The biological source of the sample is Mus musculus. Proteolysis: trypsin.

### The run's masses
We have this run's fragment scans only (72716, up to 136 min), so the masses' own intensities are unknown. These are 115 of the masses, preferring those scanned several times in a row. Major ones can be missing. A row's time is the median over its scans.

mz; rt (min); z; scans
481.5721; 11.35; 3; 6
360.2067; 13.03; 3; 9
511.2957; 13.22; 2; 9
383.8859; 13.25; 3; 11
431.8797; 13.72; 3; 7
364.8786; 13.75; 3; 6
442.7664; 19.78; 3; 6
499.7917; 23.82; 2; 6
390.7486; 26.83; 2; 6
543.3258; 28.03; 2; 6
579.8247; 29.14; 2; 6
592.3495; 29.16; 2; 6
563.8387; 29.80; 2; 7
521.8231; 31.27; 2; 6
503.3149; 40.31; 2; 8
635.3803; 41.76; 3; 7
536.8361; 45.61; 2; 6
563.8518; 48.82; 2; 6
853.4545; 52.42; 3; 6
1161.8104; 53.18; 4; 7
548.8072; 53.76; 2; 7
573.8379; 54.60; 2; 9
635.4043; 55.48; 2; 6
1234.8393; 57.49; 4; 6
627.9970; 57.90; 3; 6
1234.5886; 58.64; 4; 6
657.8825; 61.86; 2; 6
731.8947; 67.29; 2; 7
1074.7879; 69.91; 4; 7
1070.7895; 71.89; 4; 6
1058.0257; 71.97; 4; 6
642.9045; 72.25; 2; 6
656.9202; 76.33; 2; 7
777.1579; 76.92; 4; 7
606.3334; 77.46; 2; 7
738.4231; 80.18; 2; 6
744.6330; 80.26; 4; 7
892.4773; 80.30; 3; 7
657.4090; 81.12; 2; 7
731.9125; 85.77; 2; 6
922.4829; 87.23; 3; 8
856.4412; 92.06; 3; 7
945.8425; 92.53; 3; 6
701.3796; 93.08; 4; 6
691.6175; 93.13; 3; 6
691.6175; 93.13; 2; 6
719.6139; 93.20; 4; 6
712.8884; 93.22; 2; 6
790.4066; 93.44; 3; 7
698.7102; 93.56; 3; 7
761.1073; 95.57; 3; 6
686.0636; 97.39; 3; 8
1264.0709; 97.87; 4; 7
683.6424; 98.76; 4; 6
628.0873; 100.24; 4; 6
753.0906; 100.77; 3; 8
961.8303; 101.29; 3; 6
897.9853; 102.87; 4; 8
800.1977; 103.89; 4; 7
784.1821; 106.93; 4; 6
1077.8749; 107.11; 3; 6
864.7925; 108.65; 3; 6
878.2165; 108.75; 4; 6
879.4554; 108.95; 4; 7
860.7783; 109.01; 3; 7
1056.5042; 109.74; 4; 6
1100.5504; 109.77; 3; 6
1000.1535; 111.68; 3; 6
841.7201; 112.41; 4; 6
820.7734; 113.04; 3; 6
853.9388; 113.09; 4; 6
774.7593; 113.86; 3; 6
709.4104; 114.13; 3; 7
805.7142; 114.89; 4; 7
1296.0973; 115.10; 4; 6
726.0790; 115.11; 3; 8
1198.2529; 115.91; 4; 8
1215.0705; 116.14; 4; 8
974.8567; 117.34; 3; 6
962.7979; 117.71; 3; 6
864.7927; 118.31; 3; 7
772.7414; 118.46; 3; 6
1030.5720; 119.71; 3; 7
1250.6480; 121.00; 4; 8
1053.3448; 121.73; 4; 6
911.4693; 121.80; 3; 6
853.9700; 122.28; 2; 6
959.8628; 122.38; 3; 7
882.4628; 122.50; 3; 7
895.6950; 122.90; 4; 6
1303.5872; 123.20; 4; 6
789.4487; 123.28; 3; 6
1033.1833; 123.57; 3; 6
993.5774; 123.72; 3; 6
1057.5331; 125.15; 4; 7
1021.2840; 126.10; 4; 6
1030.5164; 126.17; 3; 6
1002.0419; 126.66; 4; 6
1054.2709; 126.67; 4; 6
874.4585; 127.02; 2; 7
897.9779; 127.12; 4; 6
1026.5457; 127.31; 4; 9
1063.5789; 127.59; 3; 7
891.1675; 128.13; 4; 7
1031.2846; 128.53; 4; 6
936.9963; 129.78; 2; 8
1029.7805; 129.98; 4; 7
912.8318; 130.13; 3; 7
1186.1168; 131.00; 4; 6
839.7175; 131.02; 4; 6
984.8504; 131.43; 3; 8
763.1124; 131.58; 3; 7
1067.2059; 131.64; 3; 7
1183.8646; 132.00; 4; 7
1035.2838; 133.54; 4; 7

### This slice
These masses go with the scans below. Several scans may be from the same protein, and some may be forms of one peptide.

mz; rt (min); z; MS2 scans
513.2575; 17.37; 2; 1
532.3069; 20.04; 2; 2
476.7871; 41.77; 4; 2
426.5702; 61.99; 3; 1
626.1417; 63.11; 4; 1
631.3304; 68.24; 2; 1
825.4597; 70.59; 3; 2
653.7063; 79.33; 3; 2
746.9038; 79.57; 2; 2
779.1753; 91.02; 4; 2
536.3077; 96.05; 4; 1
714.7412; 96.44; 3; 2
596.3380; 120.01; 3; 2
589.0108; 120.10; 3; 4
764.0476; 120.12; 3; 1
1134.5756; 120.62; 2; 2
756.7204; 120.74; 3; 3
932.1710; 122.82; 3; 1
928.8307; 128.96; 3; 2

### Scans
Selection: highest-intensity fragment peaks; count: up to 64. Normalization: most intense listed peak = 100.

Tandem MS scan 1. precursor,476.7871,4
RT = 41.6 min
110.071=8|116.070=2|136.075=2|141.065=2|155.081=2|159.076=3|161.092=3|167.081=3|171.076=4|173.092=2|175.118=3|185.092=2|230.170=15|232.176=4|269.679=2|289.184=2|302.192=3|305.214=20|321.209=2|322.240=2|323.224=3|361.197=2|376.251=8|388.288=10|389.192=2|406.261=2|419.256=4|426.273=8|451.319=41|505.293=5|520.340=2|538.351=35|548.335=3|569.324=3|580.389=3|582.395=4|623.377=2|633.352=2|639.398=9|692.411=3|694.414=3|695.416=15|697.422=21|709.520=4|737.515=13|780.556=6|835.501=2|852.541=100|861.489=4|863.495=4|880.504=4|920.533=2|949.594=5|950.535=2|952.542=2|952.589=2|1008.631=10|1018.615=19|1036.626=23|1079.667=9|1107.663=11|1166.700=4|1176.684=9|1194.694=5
Best match: [TMTpro]-K[TMTpro]DPSASATSK[TMTpro], probability 99%
Protein: Matrin-3 (Matr3, Q8K310)
Peak annotations:
451.32,y1
538.35,y2
269.68,y2^2
639.40,y3
737.52,b1
852.54,b2
949.59,b3
1036.63,b4
1107.66,b5
1194.69,b6
520.34,y2-18
1018.62,b4-18
1176.68,b6-18
709.52,a1
1008.63,a4
1079.67,a5
1166.70,a6
141.07,internal-SA-18
155.08,internal-AT-18
159.08,internal-SA
167.08,internal-PS-18
173.09,internal-AT
185.09,internal-PS
305.21,intact tag

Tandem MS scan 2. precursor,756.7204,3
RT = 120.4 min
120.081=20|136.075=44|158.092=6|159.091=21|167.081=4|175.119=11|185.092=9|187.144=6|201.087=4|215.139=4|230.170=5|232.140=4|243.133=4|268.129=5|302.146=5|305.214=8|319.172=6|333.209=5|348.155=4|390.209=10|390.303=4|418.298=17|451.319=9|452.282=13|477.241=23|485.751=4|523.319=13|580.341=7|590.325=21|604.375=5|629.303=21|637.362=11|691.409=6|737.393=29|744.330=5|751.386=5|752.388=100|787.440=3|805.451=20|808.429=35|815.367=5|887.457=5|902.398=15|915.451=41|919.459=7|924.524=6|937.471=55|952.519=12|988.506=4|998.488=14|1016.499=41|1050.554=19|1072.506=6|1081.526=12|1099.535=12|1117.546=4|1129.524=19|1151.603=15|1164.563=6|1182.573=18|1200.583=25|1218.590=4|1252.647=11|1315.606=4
Best match: [TMTpro]-FAGGDYTTTIEAFISASGR, probability 99%
Protein: Bifunctional glutamate/proline--tRNA ligase (Eprs1, Q8CGC7)
Peak annotations:
175.12,y1
232.14,y2
319.17,y3
390.21,y4
477.24,y5
590.33,y6
737.39,y7
808.43,y8
937.47,y9
1050.55,y10
1151.60,y11
1252.65,y12
452.28,b1
523.32,b2
580.34,b3
637.36,b4
752.39,b5
915.45,b6
1016.50,b7
1117.55,b8
1218.59,b9
158.09,y1-17
302.15,y3-17
919.46,y9-18
998.49,b7-18
1099.54,b8-18
1200.58,b9-18
887.46,a6
988.51,a7
187.14,internal-TI-28
201.09,internal-EA
215.14,internal-TI
243.13,internal-IE
348.16,internal-EAF
120.08,imm(F)
136.08,imm(Y)
305.21,intact tag

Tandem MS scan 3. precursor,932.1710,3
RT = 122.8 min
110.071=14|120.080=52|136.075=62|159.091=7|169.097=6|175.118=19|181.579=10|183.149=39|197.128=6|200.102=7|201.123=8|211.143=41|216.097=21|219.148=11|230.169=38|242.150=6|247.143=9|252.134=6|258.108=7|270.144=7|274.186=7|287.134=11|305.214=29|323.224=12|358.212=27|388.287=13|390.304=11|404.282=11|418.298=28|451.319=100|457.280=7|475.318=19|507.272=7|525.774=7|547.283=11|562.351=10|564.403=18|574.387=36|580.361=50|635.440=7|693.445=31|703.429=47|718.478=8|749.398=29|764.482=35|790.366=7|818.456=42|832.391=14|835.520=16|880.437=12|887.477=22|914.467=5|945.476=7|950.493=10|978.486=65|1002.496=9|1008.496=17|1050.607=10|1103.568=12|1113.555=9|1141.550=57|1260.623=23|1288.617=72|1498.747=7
Best match: [TMTpro]-LGVEN[Deamidated]C[Carbamidomethyl]YFPIFVSQAALEK[TMTpro], probability 99%
Protein: Bifunctional glutamate/proline--tRNA ligase (Eprs1, Q8CGC7)
Peak annotations:
451.32,y1
580.36,y2
693.45,y3
764.48,y4
835.52,y5
1050.61,y7
418.30,b1
475.32,b2
574.39,b3
703.43,b4
818.46,b5
978.49,b6
1141.55,b7
1288.62,b8
1498.75,b10
562.35,y2-18
390.30,a1
950.49,a6
1113.56,a7
1260.62,a8
183.15,internal-PI-28
200.10,internal-QA
211.14,internal-PI
216.10,internal-SQ
219.15,internal-FV-28
247.14,internal-FV
287.13,internal-SQA
358.21,internal-FPI
457.28,internal-PIFV
120.08,imm(F)
136.08,imm(Y)
305.21,intact tag

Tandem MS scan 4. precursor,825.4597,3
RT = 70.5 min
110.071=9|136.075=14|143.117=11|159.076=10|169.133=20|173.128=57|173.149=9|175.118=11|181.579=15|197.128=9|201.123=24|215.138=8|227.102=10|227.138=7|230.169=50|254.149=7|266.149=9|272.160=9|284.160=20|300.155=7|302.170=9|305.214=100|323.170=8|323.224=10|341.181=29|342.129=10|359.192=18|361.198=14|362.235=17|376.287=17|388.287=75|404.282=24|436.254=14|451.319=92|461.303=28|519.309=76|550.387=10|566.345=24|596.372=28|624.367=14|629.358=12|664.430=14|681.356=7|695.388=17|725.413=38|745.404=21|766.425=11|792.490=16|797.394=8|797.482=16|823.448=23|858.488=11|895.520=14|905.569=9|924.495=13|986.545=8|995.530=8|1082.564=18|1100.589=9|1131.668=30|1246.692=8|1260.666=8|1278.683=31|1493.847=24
Best match: SLTGIEYK[TMTpro]PVSATGAEDK[TMTpro], probability 99%
Protein: Bifunctional glutamate/proline--tRNA ligase (Eprs1, Q8CGC7)
Peak annotations:
451.32,y1
566.35,y2
695.39,y3
766.43,y4
823.45,y5
924.50,y6
995.53,y7
1082.56,y8
1278.68,y10
201.12,b2
302.17,b3
359.19,b4
1260.67,y10-18
284.16,b3-18
341.18,b4-18
173.13,a2
254.15,internal-LTG-18
272.16,internal-LTG
300.16,internal-GIE
725.41,internal-EYK[TMTpro]
792.49,internal-YK[TMTpro]PV
136.08,imm(Y)
305.21,intact tag

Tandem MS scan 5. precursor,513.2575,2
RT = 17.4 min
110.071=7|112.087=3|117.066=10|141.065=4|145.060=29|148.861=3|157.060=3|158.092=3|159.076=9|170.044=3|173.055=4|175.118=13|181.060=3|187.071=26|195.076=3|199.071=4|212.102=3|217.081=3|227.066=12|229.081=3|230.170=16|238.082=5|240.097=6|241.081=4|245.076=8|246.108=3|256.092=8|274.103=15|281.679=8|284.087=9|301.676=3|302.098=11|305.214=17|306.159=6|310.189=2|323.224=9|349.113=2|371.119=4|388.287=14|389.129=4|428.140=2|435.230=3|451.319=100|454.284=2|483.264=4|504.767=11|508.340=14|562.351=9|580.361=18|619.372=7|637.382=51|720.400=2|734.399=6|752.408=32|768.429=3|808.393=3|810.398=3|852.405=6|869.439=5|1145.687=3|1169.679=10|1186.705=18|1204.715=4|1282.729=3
Best match: SGEDGEK[TMTpro], probability 98%
Protein: Matrin-3 (Matr3, Q8K310)
Peak annotations:
451.32,y1
580.36,y2
637.38,y3
752.41,y4
145.06,b2
274.10,b3
389.13,b4
562.35,y2-18
619.37,y3-18
734.40,y4-18
256.09,b3-18
371.12,b4-18
428.14,b5-18
117.07,a2
246.11,a3
159.08,internal-GE-28
173.06,internal-DG
187.07,internal-GE
217.08,internal-ED-28
227.07,internal-ED-18
245.08,internal-ED
284.09,internal-GED-18
302.10,internal-GED
305.21,intact tag

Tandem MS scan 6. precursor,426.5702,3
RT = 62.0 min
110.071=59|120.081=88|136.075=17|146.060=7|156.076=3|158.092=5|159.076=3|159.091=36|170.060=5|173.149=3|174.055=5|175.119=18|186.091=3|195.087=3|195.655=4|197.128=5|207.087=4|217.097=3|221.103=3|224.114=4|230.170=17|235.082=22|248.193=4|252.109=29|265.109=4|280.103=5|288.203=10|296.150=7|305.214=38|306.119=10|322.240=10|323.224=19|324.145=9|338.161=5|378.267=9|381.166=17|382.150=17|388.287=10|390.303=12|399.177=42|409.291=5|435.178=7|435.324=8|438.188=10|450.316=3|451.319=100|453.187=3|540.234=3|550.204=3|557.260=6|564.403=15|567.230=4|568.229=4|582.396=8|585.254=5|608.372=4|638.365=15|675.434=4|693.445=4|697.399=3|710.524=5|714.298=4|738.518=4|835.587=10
Best match: FNHWELK[TMTpro], probability 90%
Protein: Bifunctional glutamate/proline--tRNA ligase (Eprs1, Q8CGC7)
Peak annotations:
451.32,y1
564.40,y2
693.45,y3
399.18,b3
585.25,b4
714.30,b5
675.43,y3-18
381.17,b3-18
382.15,b3-17
568.23,b4-17
557.26,a4
224.11,internal-NH-28
252.11,internal-NH
296.15,internal-HW-28
324.15,internal-HW
435.18,internal-HWE-18
438.19,internal-NHW
453.19,internal-HWE
567.23,internal-NHWE
110.07,imm(H)
120.08,imm(F)
159.09,imm(W)
305.21,intact tag

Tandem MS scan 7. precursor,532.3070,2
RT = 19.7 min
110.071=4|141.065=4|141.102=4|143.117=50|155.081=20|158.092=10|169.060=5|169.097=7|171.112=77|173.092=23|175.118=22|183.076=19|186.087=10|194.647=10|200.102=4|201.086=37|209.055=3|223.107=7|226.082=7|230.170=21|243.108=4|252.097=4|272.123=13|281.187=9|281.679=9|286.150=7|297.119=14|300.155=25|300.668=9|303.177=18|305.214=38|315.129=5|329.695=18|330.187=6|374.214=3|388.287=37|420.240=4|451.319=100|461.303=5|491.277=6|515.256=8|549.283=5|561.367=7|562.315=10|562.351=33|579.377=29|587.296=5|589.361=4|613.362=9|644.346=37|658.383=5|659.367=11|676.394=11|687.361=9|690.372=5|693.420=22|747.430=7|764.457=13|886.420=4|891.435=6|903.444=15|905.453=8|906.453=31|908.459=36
Best match: VAEANQK[TMTpro], probability 98%
Protein: U4/U6 small nuclear ribonucleoprotein Prp31 (Prpf31, Q8CCF0)
Peak annotations:
451.32,y1
579.38,y2
693.42,y3
764.46,y4
171.11,b2
300.16,b3
561.37,y2-18
562.35,y2-17
676.39,y3-17
747.43,y4-17
374.21,y4-17^2
143.12,a2
272.12,internal-AEA
297.12,internal-EAN-18
315.13,internal-EAN
305.21,intact tag

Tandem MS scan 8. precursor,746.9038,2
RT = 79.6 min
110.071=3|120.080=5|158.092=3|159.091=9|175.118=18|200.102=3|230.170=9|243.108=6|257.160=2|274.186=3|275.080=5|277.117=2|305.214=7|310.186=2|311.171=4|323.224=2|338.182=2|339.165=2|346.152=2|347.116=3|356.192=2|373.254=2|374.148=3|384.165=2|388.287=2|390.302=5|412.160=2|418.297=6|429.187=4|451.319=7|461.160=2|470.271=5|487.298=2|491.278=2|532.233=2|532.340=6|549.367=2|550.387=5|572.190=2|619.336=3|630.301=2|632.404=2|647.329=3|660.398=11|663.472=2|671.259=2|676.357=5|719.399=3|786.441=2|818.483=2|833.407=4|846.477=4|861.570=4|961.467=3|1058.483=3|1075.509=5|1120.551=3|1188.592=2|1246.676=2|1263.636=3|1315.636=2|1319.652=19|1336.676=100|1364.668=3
Best match: [TMTpro]-LNQWC[Carbamidomethyl]NVVR, probability 99%
Protein: Bifunctional glutamate/proline--tRNA ligase (Eprs1, Q8CGC7)
Peak annotations:
175.12,y1
274.19,y2
373.25,y3
487.30,y4
647.33,y5
833.41,y6
961.47,y7
1075.51,y8
418.30,b1
532.34,b2
660.40,b3
846.48,b4
1120.55,b6
158.09,y1-17
257.16,y2-17
470.27,y4-17
630.30,y5-17
1058.48,y8-17
390.30,a1
632.40,a3
818.48,a4
374.15,internal-C[Carbamidomethyl]NV
429.19,internal-NQW
461.16,internal-WC[Carbamidomethyl]N
159.09,imm(W)
305.21,intact tag

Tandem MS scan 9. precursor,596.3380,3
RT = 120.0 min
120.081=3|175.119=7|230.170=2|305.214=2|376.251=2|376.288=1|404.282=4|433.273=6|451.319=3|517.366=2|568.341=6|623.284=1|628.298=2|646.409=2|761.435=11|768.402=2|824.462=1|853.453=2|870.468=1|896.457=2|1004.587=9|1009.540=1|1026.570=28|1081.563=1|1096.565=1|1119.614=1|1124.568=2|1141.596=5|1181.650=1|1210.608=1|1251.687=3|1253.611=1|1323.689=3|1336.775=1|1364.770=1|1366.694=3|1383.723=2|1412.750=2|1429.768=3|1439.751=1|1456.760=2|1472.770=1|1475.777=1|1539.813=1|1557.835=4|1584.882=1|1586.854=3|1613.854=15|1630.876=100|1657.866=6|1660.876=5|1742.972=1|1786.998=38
Best match: [TMTpro]-VLEDIQLNLFTR and a sodium ion in place of a proton (+21.982 Da), position not fixed by the fragments, probability 90%
Protein: Bifunctional glutamate/proline--tRNA ligase (Eprs1, Q8CGC7)
Peak annotations:
175.12,y1
1004.59,y8
1141.60,y9
1383.72,y11
404.28,b1
517.37,b2
646.41,b3
1251.69,b8
1364.77,b9
1124.57,y9-17
1253.61,y10-17
1366.69,y11-17
376.29,a1
1336.78,a9
1787.00,prec
120.08,imm(F)
305.21,intact tag

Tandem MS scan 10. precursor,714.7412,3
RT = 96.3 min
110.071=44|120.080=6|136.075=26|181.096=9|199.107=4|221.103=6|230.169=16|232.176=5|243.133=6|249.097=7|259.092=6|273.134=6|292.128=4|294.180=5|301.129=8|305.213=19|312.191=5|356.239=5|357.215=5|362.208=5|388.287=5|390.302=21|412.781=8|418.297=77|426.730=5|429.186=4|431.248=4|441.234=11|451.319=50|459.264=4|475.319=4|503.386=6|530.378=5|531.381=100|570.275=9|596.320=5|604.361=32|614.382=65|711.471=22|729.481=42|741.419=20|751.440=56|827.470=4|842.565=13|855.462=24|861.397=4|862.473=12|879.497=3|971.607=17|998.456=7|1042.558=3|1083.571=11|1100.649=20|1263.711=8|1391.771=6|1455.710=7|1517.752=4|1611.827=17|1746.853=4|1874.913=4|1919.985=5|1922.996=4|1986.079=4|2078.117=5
Best match: [TMTpro]-IIPTLEEYQHYK[TMTpro], probability 99%
Protein: Isoform 3 of Heterogeneous nuclear ribonucleoprotein K (Hnrnpk, P61979-3) (or a close relative)
Peak annotations:
451.32,y1
614.38,y2
751.44,y3
879.50,y4
1042.56,y5
1611.83,y10
418.30,b1
531.38,b2
729.48,b4
842.57,b5
971.61,b6
1100.65,b7
1263.71,b8
1391.77,b9
862.47,y4-17
711.47,b4-18
390.30,a1
503.39,a2
181.10,internal-PT-18
199.11,internal-PT
243.13,internal-LE
259.09,internal-EE
273.13,internal-HY-28
292.13,internal-YQ
294.18,internal-IPT-18
301.13,internal-HY
312.19,internal-IPT
429.19,internal-YQH
441.23,internal-PTLE
570.28,internal-PTLEE
110.07,imm(H)
136.08,imm(Y)
305.21,intact tag

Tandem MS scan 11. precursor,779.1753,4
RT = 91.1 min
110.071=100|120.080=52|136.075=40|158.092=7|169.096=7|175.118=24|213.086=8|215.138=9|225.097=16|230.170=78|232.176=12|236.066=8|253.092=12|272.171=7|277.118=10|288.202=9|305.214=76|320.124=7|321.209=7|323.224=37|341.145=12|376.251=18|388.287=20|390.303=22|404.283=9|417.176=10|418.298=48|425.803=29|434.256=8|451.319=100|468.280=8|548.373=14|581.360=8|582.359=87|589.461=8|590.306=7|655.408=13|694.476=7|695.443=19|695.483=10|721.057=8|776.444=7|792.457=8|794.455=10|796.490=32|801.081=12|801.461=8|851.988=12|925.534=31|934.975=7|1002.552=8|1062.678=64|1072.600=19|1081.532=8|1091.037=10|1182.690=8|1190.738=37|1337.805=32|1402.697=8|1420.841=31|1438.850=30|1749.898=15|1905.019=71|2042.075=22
Best match: [TMTpro]-IK[TMTpro]PDQFTYTSDHFETIMK[TMTpro], probability 99%
Protein: Bifunctional glutamate/proline--tRNA ligase (Eprs1, Q8CGC7)
Peak annotations:
451.32,y1
582.36,y2
695.44,y3
796.49,y4
925.53,y5
1072.60,y6
418.30,b1
425.80,b2^2
1062.68,b4
1190.74,b5
1337.81,b6
1438.85,b7
801.46,b8^2
851.99,b9^2
1905.02,b11
2042.08,b12
1420.84,b7-18
792.46,b8-18^2
390.30,a1
213.09,internal-PD
215.14,internal-TI
225.10,internal-DH-28
253.09,internal-DH
277.12,internal-FE
341.15,internal-PDQ
110.07,imm(H)
120.08,imm(F)
136.08,imm(Y)
305.21,intact tag

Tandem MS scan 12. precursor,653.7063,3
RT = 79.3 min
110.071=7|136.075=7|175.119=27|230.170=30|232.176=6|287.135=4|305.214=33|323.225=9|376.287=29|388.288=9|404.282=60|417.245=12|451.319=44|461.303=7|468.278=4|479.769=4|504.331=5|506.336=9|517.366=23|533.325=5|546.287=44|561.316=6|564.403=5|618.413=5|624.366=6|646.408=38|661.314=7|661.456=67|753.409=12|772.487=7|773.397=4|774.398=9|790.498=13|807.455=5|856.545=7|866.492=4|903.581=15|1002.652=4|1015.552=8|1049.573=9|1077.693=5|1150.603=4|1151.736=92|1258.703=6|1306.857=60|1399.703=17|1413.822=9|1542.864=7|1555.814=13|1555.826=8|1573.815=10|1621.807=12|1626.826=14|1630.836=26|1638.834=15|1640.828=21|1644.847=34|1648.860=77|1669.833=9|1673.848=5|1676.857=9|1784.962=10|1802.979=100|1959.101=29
Best match: [TMTpro]-VGYELK[TMTpro]DEIER, probability 99%
Protein: U4/U6 small nuclear ribonucleoprotein Prp31 (Prpf31, Q8CCF0)
Peak annotations:
175.12,y1
417.25,y3
546.29,y4
661.31,y5
1555.83,y10
404.28,b1
461.30,b2
624.37,b3
753.41,b4
866.49,b5
1413.82,b7
1542.86,b8
287.14,y2-17
376.29,a1
1959.10,prec
136.08,imm(Y)
305.21,intact tag

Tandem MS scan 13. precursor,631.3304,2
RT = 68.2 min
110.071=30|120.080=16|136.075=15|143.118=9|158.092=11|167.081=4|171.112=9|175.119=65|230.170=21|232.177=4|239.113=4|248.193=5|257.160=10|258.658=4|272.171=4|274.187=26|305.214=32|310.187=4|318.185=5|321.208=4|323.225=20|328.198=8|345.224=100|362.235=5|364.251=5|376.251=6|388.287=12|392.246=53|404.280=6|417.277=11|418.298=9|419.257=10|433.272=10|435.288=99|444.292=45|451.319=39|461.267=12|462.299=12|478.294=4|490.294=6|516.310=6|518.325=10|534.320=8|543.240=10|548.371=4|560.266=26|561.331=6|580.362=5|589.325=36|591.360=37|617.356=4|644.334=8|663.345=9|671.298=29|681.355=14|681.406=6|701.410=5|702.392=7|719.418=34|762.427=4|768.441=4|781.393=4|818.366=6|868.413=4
Best match: [TMTpro]-SC[Trioxidation]QFVAVR, probability 90%
Protein: Bifunctional glutamate/proline--tRNA ligase (Eprs1, Q8CGC7)
Peak annotations:
175.12,y1
274.19,y2
345.22,y3
444.29,y4
591.36,y5
719.42,y6
392.25,b1
543.24,b2
671.30,b3
818.37,b4
158.09,y1-17
257.16,y2-17
328.20,y3-17
702.39,y6-17
364.25,a1
143.12,internal-VA-28
171.11,internal-VA
120.08,imm(F)
305.21,intact tag

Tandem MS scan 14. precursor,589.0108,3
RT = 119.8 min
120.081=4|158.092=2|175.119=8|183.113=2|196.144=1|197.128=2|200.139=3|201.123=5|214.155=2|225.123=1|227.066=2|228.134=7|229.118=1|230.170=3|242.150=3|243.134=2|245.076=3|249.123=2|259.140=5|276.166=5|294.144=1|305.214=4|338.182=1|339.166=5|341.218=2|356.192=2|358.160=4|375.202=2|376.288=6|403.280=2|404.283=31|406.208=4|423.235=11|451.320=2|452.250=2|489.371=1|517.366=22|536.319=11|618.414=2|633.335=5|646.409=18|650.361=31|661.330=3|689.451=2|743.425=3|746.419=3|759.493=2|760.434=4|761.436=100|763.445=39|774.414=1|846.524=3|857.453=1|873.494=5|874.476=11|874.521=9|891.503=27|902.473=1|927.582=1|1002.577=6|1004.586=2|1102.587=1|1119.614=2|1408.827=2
Compared with scan 9, the neutral mass is about 21.98 Da lighter. Shared peaks include that scan's b1, b2, b3, y1 and y8. Shifted by that mass: that scan's y9 to 1119.61.
Best match: [TMTpro]-VLEDIQLNLFTR, probability 99%
Protein: Bifunctional glutamate/proline--tRNA ligase (Eprs1, Q8CGC7)
Peak annotations:
175.12,y1
276.17,y2
423.24,y3
536.32,y4
650.36,y5
763.45,y6
891.50,y7
1004.59,y8
1119.61,y9
404.28,b1
517.37,b2
646.41,b3
761.44,b4
874.52,b5
1002.58,b6
158.09,y1-17
259.14,y2-17
406.21,y3-17
633.34,y5-17
746.42,y6-17
873.49,y7-18
874.48,y7-17
1102.59,y9-17
743.43,b4-18
376.29,a1
489.37,a2
618.41,a3
846.52,a5
200.14,internal-LN-28
201.12,internal-DI-28
214.16,internal-IQ-28
225.12,internal-LE-18
227.07,internal-ED-18
228.13,internal-LN
229.12,internal-DI
242.15,internal-IQ
243.13,internal-LE
245.08,internal-ED
249.12,internal-FT
341.22,internal-LNL
356.19,internal-QLN
358.16,internal-LED
375.20,internal-NLF
120.08,imm(F)
305.21,intact tag

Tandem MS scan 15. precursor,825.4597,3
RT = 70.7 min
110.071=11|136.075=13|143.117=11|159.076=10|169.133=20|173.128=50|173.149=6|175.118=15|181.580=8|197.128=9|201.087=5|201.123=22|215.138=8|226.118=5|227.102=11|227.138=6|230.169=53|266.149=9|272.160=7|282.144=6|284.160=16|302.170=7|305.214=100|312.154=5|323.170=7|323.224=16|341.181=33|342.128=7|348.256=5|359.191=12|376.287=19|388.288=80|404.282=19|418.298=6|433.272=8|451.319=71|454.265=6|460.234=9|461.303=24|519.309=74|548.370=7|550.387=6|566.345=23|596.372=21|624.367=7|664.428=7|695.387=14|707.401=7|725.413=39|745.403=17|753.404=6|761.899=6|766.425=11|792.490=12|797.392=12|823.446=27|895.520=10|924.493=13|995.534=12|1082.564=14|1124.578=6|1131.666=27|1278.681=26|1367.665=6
The same precursor as scan 4 and at about the same time. Recurring here: that scan's y2, y3, y4, y5, y6, y7, y8 and y10.
Best match: SLTGIEYK[TMTpro]PVSATGAEDK[TMTpro], probability 99%
Protein: Bifunctional glutamate/proline--tRNA ligase (Eprs1, Q8CGC7)
Peak annotations:
451.32,y1
566.35,y2
695.39,y3
766.43,y4
823.45,y5
924.49,y6
995.53,y7
1082.56,y8
1278.68,y10
201.12,b2
302.17,b3
359.19,b4
284.16,b3-18
341.18,b4-18
454.27,b5-18
173.13,a2
272.16,internal-LTG
707.40,internal-EYK[TMTpro]-18
725.41,internal-EYK[TMTpro]
792.49,internal-YK[TMTpro]PV
136.08,imm(Y)
305.21,intact tag

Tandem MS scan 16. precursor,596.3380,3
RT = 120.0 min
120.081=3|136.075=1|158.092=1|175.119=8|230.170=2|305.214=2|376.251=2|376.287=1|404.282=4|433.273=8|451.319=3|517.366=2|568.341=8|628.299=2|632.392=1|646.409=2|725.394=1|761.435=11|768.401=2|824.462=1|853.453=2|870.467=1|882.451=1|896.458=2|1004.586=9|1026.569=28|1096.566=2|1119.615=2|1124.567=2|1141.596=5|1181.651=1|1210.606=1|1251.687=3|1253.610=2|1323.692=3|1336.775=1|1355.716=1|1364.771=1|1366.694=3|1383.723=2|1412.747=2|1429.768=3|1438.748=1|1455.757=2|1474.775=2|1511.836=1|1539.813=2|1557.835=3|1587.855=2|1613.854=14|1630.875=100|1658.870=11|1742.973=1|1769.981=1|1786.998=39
The same precursor as scan 9 and at about the same time. The peaks in common include scan 9's b2, b3, b8, b9, y1, y8, y9 and y11.
Best match: [TMTpro]-VLEDIQLNLFTR and a sodium ion in place of a proton (+21.982 Da), position not fixed by the fragments, probability 90%
Protein: Bifunctional glutamate/proline--tRNA ligase (Eprs1, Q8CGC7)
Peak annotations:
175.12,y1
1004.59,y8
1141.60,y9
1383.72,y11
404.28,b1
517.37,b2
646.41,b3
1251.69,b8
1364.77,b9
1511.84,b10
158.09,y1-17
1124.57,y9-17
1253.61,y10-17
1366.69,y11-17
376.29,a1
1336.78,a9
1787.00,prec
120.08,imm(F)
305.21,intact tag

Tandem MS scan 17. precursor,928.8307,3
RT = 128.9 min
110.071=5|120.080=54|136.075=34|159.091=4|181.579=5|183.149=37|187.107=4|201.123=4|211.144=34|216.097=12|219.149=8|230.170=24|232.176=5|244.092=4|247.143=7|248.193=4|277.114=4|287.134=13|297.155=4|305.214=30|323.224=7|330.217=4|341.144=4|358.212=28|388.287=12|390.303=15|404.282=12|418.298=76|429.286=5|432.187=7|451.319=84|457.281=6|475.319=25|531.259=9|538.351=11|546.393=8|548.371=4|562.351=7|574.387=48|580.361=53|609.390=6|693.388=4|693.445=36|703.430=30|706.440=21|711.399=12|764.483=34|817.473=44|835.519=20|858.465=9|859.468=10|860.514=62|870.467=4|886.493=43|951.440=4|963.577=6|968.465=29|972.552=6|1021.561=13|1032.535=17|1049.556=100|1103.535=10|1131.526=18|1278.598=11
Relative to scan 3, this peptide measures about 10.02 Da lighter. The peaks in common include scan 3's b2, b3, b4, y1, y2, y3, y4 and y5. Moved by the same mass: that scan's b6 to 968.47, b7 to 1131.53, b8 to 1278.60.
Best match: [TMTpro]-LGVENC[Trioxidation]YFPIFVSQAALEK[TMTpro], probability 90%
Protein: Bifunctional glutamate/proline--tRNA ligase (Eprs1, Q8CGC7)
Peak annotations:
451.32,y1
580.36,y2
693.45,y3
764.48,y4
835.52,y5
963.58,y6
418.30,b1
475.32,b2
574.39,b3
703.43,b4
817.47,b5
968.47,b6
1131.53,b7
1278.60,b8
562.35,y2-18
951.44,b6-17
390.30,a1
546.39,a3
1103.54,a7
183.15,internal-PI-28
187.11,internal-VS
211.14,internal-PI
216.10,internal-SQ
219.15,internal-FV-28
244.09,internal-EN
247.14,internal-FV
287.13,internal-SQA
358.21,internal-FPI
457.28,internal-PIFV
120.08,imm(F)
136.08,imm(Y)
305.21,intact tag

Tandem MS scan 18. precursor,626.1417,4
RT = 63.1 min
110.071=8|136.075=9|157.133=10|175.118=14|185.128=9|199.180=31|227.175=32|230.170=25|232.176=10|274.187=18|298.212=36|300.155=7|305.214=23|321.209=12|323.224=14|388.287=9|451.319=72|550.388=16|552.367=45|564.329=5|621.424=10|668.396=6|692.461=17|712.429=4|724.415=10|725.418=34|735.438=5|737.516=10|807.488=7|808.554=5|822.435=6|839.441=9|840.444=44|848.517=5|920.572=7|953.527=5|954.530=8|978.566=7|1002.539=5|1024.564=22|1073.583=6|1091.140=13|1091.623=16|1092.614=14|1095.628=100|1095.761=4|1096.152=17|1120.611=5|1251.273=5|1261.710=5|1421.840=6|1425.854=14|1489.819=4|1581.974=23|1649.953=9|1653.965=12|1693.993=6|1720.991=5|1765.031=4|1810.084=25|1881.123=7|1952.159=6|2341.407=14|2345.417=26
Best match: [TMTpro]-K[TMTpro]APK[TMTpro]EDIDAAVK[TMTpro], probability 99%
Protein: Bifunctional glutamate/proline--tRNA ligase (Eprs1, Q8CGC7)
Peak annotations:
451.32,y1
550.39,y2
621.42,y3
692.46,y4
807.49,y5
920.57,y6
1693.99,y10
1765.03,y11
737.52,b1
808.55,b2
1581.97,b6
1810.08,b8
1881.12,b9
1952.16,b10
1251.27,prec^2
300.16,internal-IDA
1002.54,internal-PK[TMTpro]EDID
305.21,intact tag

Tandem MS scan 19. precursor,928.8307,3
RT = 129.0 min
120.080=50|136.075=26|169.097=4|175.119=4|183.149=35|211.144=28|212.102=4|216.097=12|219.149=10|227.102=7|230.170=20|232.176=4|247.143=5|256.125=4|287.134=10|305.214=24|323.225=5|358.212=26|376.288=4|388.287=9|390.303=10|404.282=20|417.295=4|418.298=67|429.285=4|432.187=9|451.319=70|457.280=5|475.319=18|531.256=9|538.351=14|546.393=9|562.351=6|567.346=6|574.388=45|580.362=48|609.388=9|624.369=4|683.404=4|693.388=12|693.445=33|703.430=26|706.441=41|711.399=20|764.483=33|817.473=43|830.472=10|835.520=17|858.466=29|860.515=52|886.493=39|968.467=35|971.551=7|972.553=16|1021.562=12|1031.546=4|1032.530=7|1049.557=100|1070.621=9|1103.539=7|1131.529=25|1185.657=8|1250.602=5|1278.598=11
Same precursor as scan 17 and at about the same time. Recurring here: scan 17's b6, b7, b8, y1, y2, y3, y4 and y5.
Best match: [TMTpro]-LGVENC[Trioxidation]YFPIFVSQAALEK[TMTpro], probability 90%
Protein: Bifunctional glutamate/proline--tRNA ligase (Eprs1, Q8CGC7)
Peak annotations:
451.32,y1
580.36,y2
693.45,y3
764.48,y4
835.52,y5
418.30,b1
475.32,b2
574.39,b3
703.43,b4
817.47,b5
968.47,b6
1131.53,b7
1278.60,b8
562.35,y2-18
1032.53,y15-18^2
390.30,a1
546.39,a3
1103.54,a7
1250.60,a8
183.15,internal-PI-28
211.14,internal-PI
216.10,internal-SQ
219.15,internal-FV-28
247.14,internal-FV
287.13,internal-SQA
358.21,internal-FPI
457.28,internal-PIFV
120.08,imm(F)
136.08,imm(Y)
305.21,intact tag

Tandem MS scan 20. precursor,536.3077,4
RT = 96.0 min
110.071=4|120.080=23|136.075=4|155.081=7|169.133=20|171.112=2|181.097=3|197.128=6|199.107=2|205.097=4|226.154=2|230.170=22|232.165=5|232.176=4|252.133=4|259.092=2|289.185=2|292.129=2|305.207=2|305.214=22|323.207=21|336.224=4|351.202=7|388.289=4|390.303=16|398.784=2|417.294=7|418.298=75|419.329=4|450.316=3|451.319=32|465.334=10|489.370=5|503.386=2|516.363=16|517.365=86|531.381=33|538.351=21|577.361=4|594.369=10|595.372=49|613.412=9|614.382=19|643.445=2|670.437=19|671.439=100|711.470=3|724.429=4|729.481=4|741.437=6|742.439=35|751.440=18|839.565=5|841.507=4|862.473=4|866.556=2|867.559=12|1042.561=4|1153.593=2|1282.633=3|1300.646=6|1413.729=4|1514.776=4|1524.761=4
The same neutral mass as scan 10, at another charge and at about the same time. Recurring here: scan 10's b1, b2, b4, y1, y2, y3 and y5.
Best match: [TMTpro]-IIPTLEEYQHYK[TMTpro], probability 99%
Protein: Isoform 3 of Heterogeneous nuclear ribonucleoprotein K (Hnrnpk, P61979-3) (or a close relative)
Peak annotations:
451.32,y1
614.38,y2
751.44,y3
1042.56,y5
1300.65,y7
1413.73,y8
1514.78,y9
418.30,b1
531.38,b2
729.48,b4
862.47,y4-17
1153.59,y6-18
1282.63,y7-18
711.47,b4-18
390.30,a1
503.39,a2
110.07,imm(H)
136.08,imm(Y)
305.21,intact tag
Likely also present: [TMTpro]-LVPGPVFGSK[TMTpro] [z=3] - b2 517.37, y2 538.35, y3 595.37, b4 671.44, y4 742.44, y5 841.51, b6 867.56

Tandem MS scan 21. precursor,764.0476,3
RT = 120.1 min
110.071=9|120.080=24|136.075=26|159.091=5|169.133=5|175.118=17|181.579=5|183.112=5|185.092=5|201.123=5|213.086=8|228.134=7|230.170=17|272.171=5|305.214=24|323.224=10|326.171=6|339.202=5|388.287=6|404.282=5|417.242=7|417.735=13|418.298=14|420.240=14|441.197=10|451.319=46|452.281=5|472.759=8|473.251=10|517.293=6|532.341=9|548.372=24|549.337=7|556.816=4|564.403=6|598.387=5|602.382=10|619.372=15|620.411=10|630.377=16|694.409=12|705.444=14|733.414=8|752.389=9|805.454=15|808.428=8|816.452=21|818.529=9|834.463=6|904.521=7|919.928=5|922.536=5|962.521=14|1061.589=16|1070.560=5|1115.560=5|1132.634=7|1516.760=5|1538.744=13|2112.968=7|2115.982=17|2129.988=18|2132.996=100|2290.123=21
Best match: [TMTpro]-FAGGDYTTTIEAFISASGR + a sodium ion in place of a proton (+21.982 Da) (site open), probability 35%
Protein: Bifunctional glutamate/proline--tRNA ligase (Eprs1, Q8CGC7), if the peptide is right
Peak annotations:
175.12,y1
808.43,y8
1538.74,y14
919.93,y18^2
452.28,b1
752.39,b5
2290.12,prec
120.08,imm(F)
136.08,imm(Y)
305.21,intact tag

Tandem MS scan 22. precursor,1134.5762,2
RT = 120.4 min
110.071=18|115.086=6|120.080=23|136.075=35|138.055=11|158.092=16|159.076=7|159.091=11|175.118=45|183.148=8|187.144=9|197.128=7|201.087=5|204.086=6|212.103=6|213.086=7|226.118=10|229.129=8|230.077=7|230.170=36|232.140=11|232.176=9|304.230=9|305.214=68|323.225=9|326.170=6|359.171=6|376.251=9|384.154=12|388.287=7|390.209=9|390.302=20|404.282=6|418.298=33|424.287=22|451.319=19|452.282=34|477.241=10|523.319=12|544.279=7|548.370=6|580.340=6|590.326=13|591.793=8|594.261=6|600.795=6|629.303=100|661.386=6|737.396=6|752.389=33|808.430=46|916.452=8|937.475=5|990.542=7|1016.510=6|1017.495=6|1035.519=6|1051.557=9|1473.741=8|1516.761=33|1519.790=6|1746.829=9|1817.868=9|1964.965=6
Same neutral mass as scan 2, at another charge and at about the same time. Shared peaks include that scan's y1, y2, y4, y5, y6, y7, y8 and y9.
Best match: [TMTpro]-FAGGDYTTTIEAFISASGR, probability 99%
Protein: Bifunctional glutamate/proline--tRNA ligase (Eprs1, Q8CGC7)
Peak annotations:
175.12,y1
232.14,y2
390.21,y4
477.24,y5
590.33,y6
737.40,y7
808.43,y8
937.48,y9
1516.76,y14
452.28,b1
523.32,b2
580.34,b3
752.39,b5
158.09,y1-17
424.29,a1
230.08,internal-GGD
120.08,imm(F)
136.08,imm(Y)
305.21,intact tag

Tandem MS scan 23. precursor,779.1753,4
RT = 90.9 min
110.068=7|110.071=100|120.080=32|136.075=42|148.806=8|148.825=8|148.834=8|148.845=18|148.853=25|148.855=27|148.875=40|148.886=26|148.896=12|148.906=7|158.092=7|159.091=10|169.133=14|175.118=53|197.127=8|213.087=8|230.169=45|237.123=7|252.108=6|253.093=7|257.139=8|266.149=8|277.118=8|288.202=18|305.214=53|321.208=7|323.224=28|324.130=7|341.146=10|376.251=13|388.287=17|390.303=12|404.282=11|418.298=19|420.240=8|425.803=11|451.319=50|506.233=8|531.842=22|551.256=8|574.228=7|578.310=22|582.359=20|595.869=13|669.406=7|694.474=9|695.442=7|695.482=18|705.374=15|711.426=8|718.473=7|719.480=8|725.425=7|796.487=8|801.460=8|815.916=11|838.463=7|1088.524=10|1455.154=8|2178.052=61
Same precursor as scan 11 and at about the same time. Recurring here: scan 11's b1, b2^2, b8^2, y1, y2, y3 and y4.
Best match: [TMTpro]-IK[TMTpro]PDQFTYTSDHFETIMK[TMTpro], probability 99%
Protein: Bifunctional glutamate/proline--tRNA ligase (Eprs1, Q8CGC7)
Peak annotations:
451.32,y1
582.36,y2
695.44,y3
796.49,y4
418.30,b1
425.80,b2^2
531.84,b4^2
595.87,b5^2
669.41,b6^2
801.46,b8^2
390.30,a1
341.15,internal-PDQ
110.07,imm(H)
120.08,imm(F)
136.08,imm(Y)
305.21,intact tag

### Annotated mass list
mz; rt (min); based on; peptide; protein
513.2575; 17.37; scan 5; SGEDGEK[TMTpro]; Matr3
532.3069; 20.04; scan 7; VAEANQK[TMTpro]; Prpf31
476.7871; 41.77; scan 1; [TMTpro]-K[TMTpro]DPSASATSK[TMTpro]; Matr3
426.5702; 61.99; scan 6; FNHWELK[TMTpro]; Eprs1
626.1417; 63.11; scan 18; [TMTpro]-K[TMTpro]APK[TMTpro]EDIDAAVK[TMTpro]; Eprs1
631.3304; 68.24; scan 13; [TMTpro]-SC[Trioxidation]QFVAVR; Eprs1
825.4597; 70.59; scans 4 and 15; SLTGIEYK[TMTpro]PVSATGAEDK[TMTpro]; Eprs1
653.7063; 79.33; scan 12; [TMTpro]-VGYELK[TMTpro]DEIER; Prpf31
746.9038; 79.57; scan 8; [TMTpro]-LNQWC[Carbamidomethyl]NVVR; Eprs1
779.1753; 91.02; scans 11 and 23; [TMTpro]-IK[TMTpro]PDQFTYTSDHFETIMK[TMTpro]; Eprs1
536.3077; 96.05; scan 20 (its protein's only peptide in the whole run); [TMTpro]-IIPTLEEYQHYK[TMTpro]; Hnrnpk (or a close relative) (rests on one peptide)
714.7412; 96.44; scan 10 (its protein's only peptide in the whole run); [TMTpro]-IIPTLEEYQHYK[TMTpro]; Hnrnpk (or a close relative) (rests on one peptide)
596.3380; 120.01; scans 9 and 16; [TMTpro]-VLEDIQLNLFTR and a sodium ion in place of a proton (+21.982 Da), position not fixed by the fragments; Eprs1
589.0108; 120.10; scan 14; [TMTpro]-VLEDIQLNLFTR; Eprs1
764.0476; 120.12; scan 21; [TMTpro]-FAGGDYTTTIEAFISASGR + a sodium ion in place of a proton (+21.982 Da) (site open) (only a guess); Eprs1, if the peptide is right
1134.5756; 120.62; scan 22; [TMTpro]-FAGGDYTTTIEAFISASGR; Eprs1
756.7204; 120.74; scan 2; [TMTpro]-FAGGDYTTTIEAFISASGR; Eprs1
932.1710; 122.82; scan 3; [TMTpro]-LGVEN[Deamidated]C[Carbamidomethyl]YFPIFVSQAALEK[TMTpro]; Eprs1
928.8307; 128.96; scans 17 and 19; [TMTpro]-LGVENC[Trioxidation]YFPIFVSQAALEK[TMTpro]; Eprs1

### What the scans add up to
- Scans 1 and 5: 2 peptides of Matrin-3 (Matr3, Q8K310). These scans cover residues 630-636 and 701-710 of its 846 residues.
- Scans 2, 3, 4, 6, 8, 9, 11, 13, 14, 15, 16, 17, 18, 19, 22 and 23: 9 peptides of Bifunctional glutamate/proline--tRNA ligase (Eprs1, Q8CGC7). These scans cover residues 261-278, 771-782, 944-961, 1071-1089, 1144-1152, 1216-1234, 1355-1361, 1376-1383 and 1404-1415 of its 1512 residues. Scan 21 may belong here too.
- Scans 7 and 12: 2 peptides of U4/U6 small nuclear ribonucleoprotein Prp31 (Prpf31, Q8CCF0). These scans cover residues 316-326 and 472-478 of its 499 residues.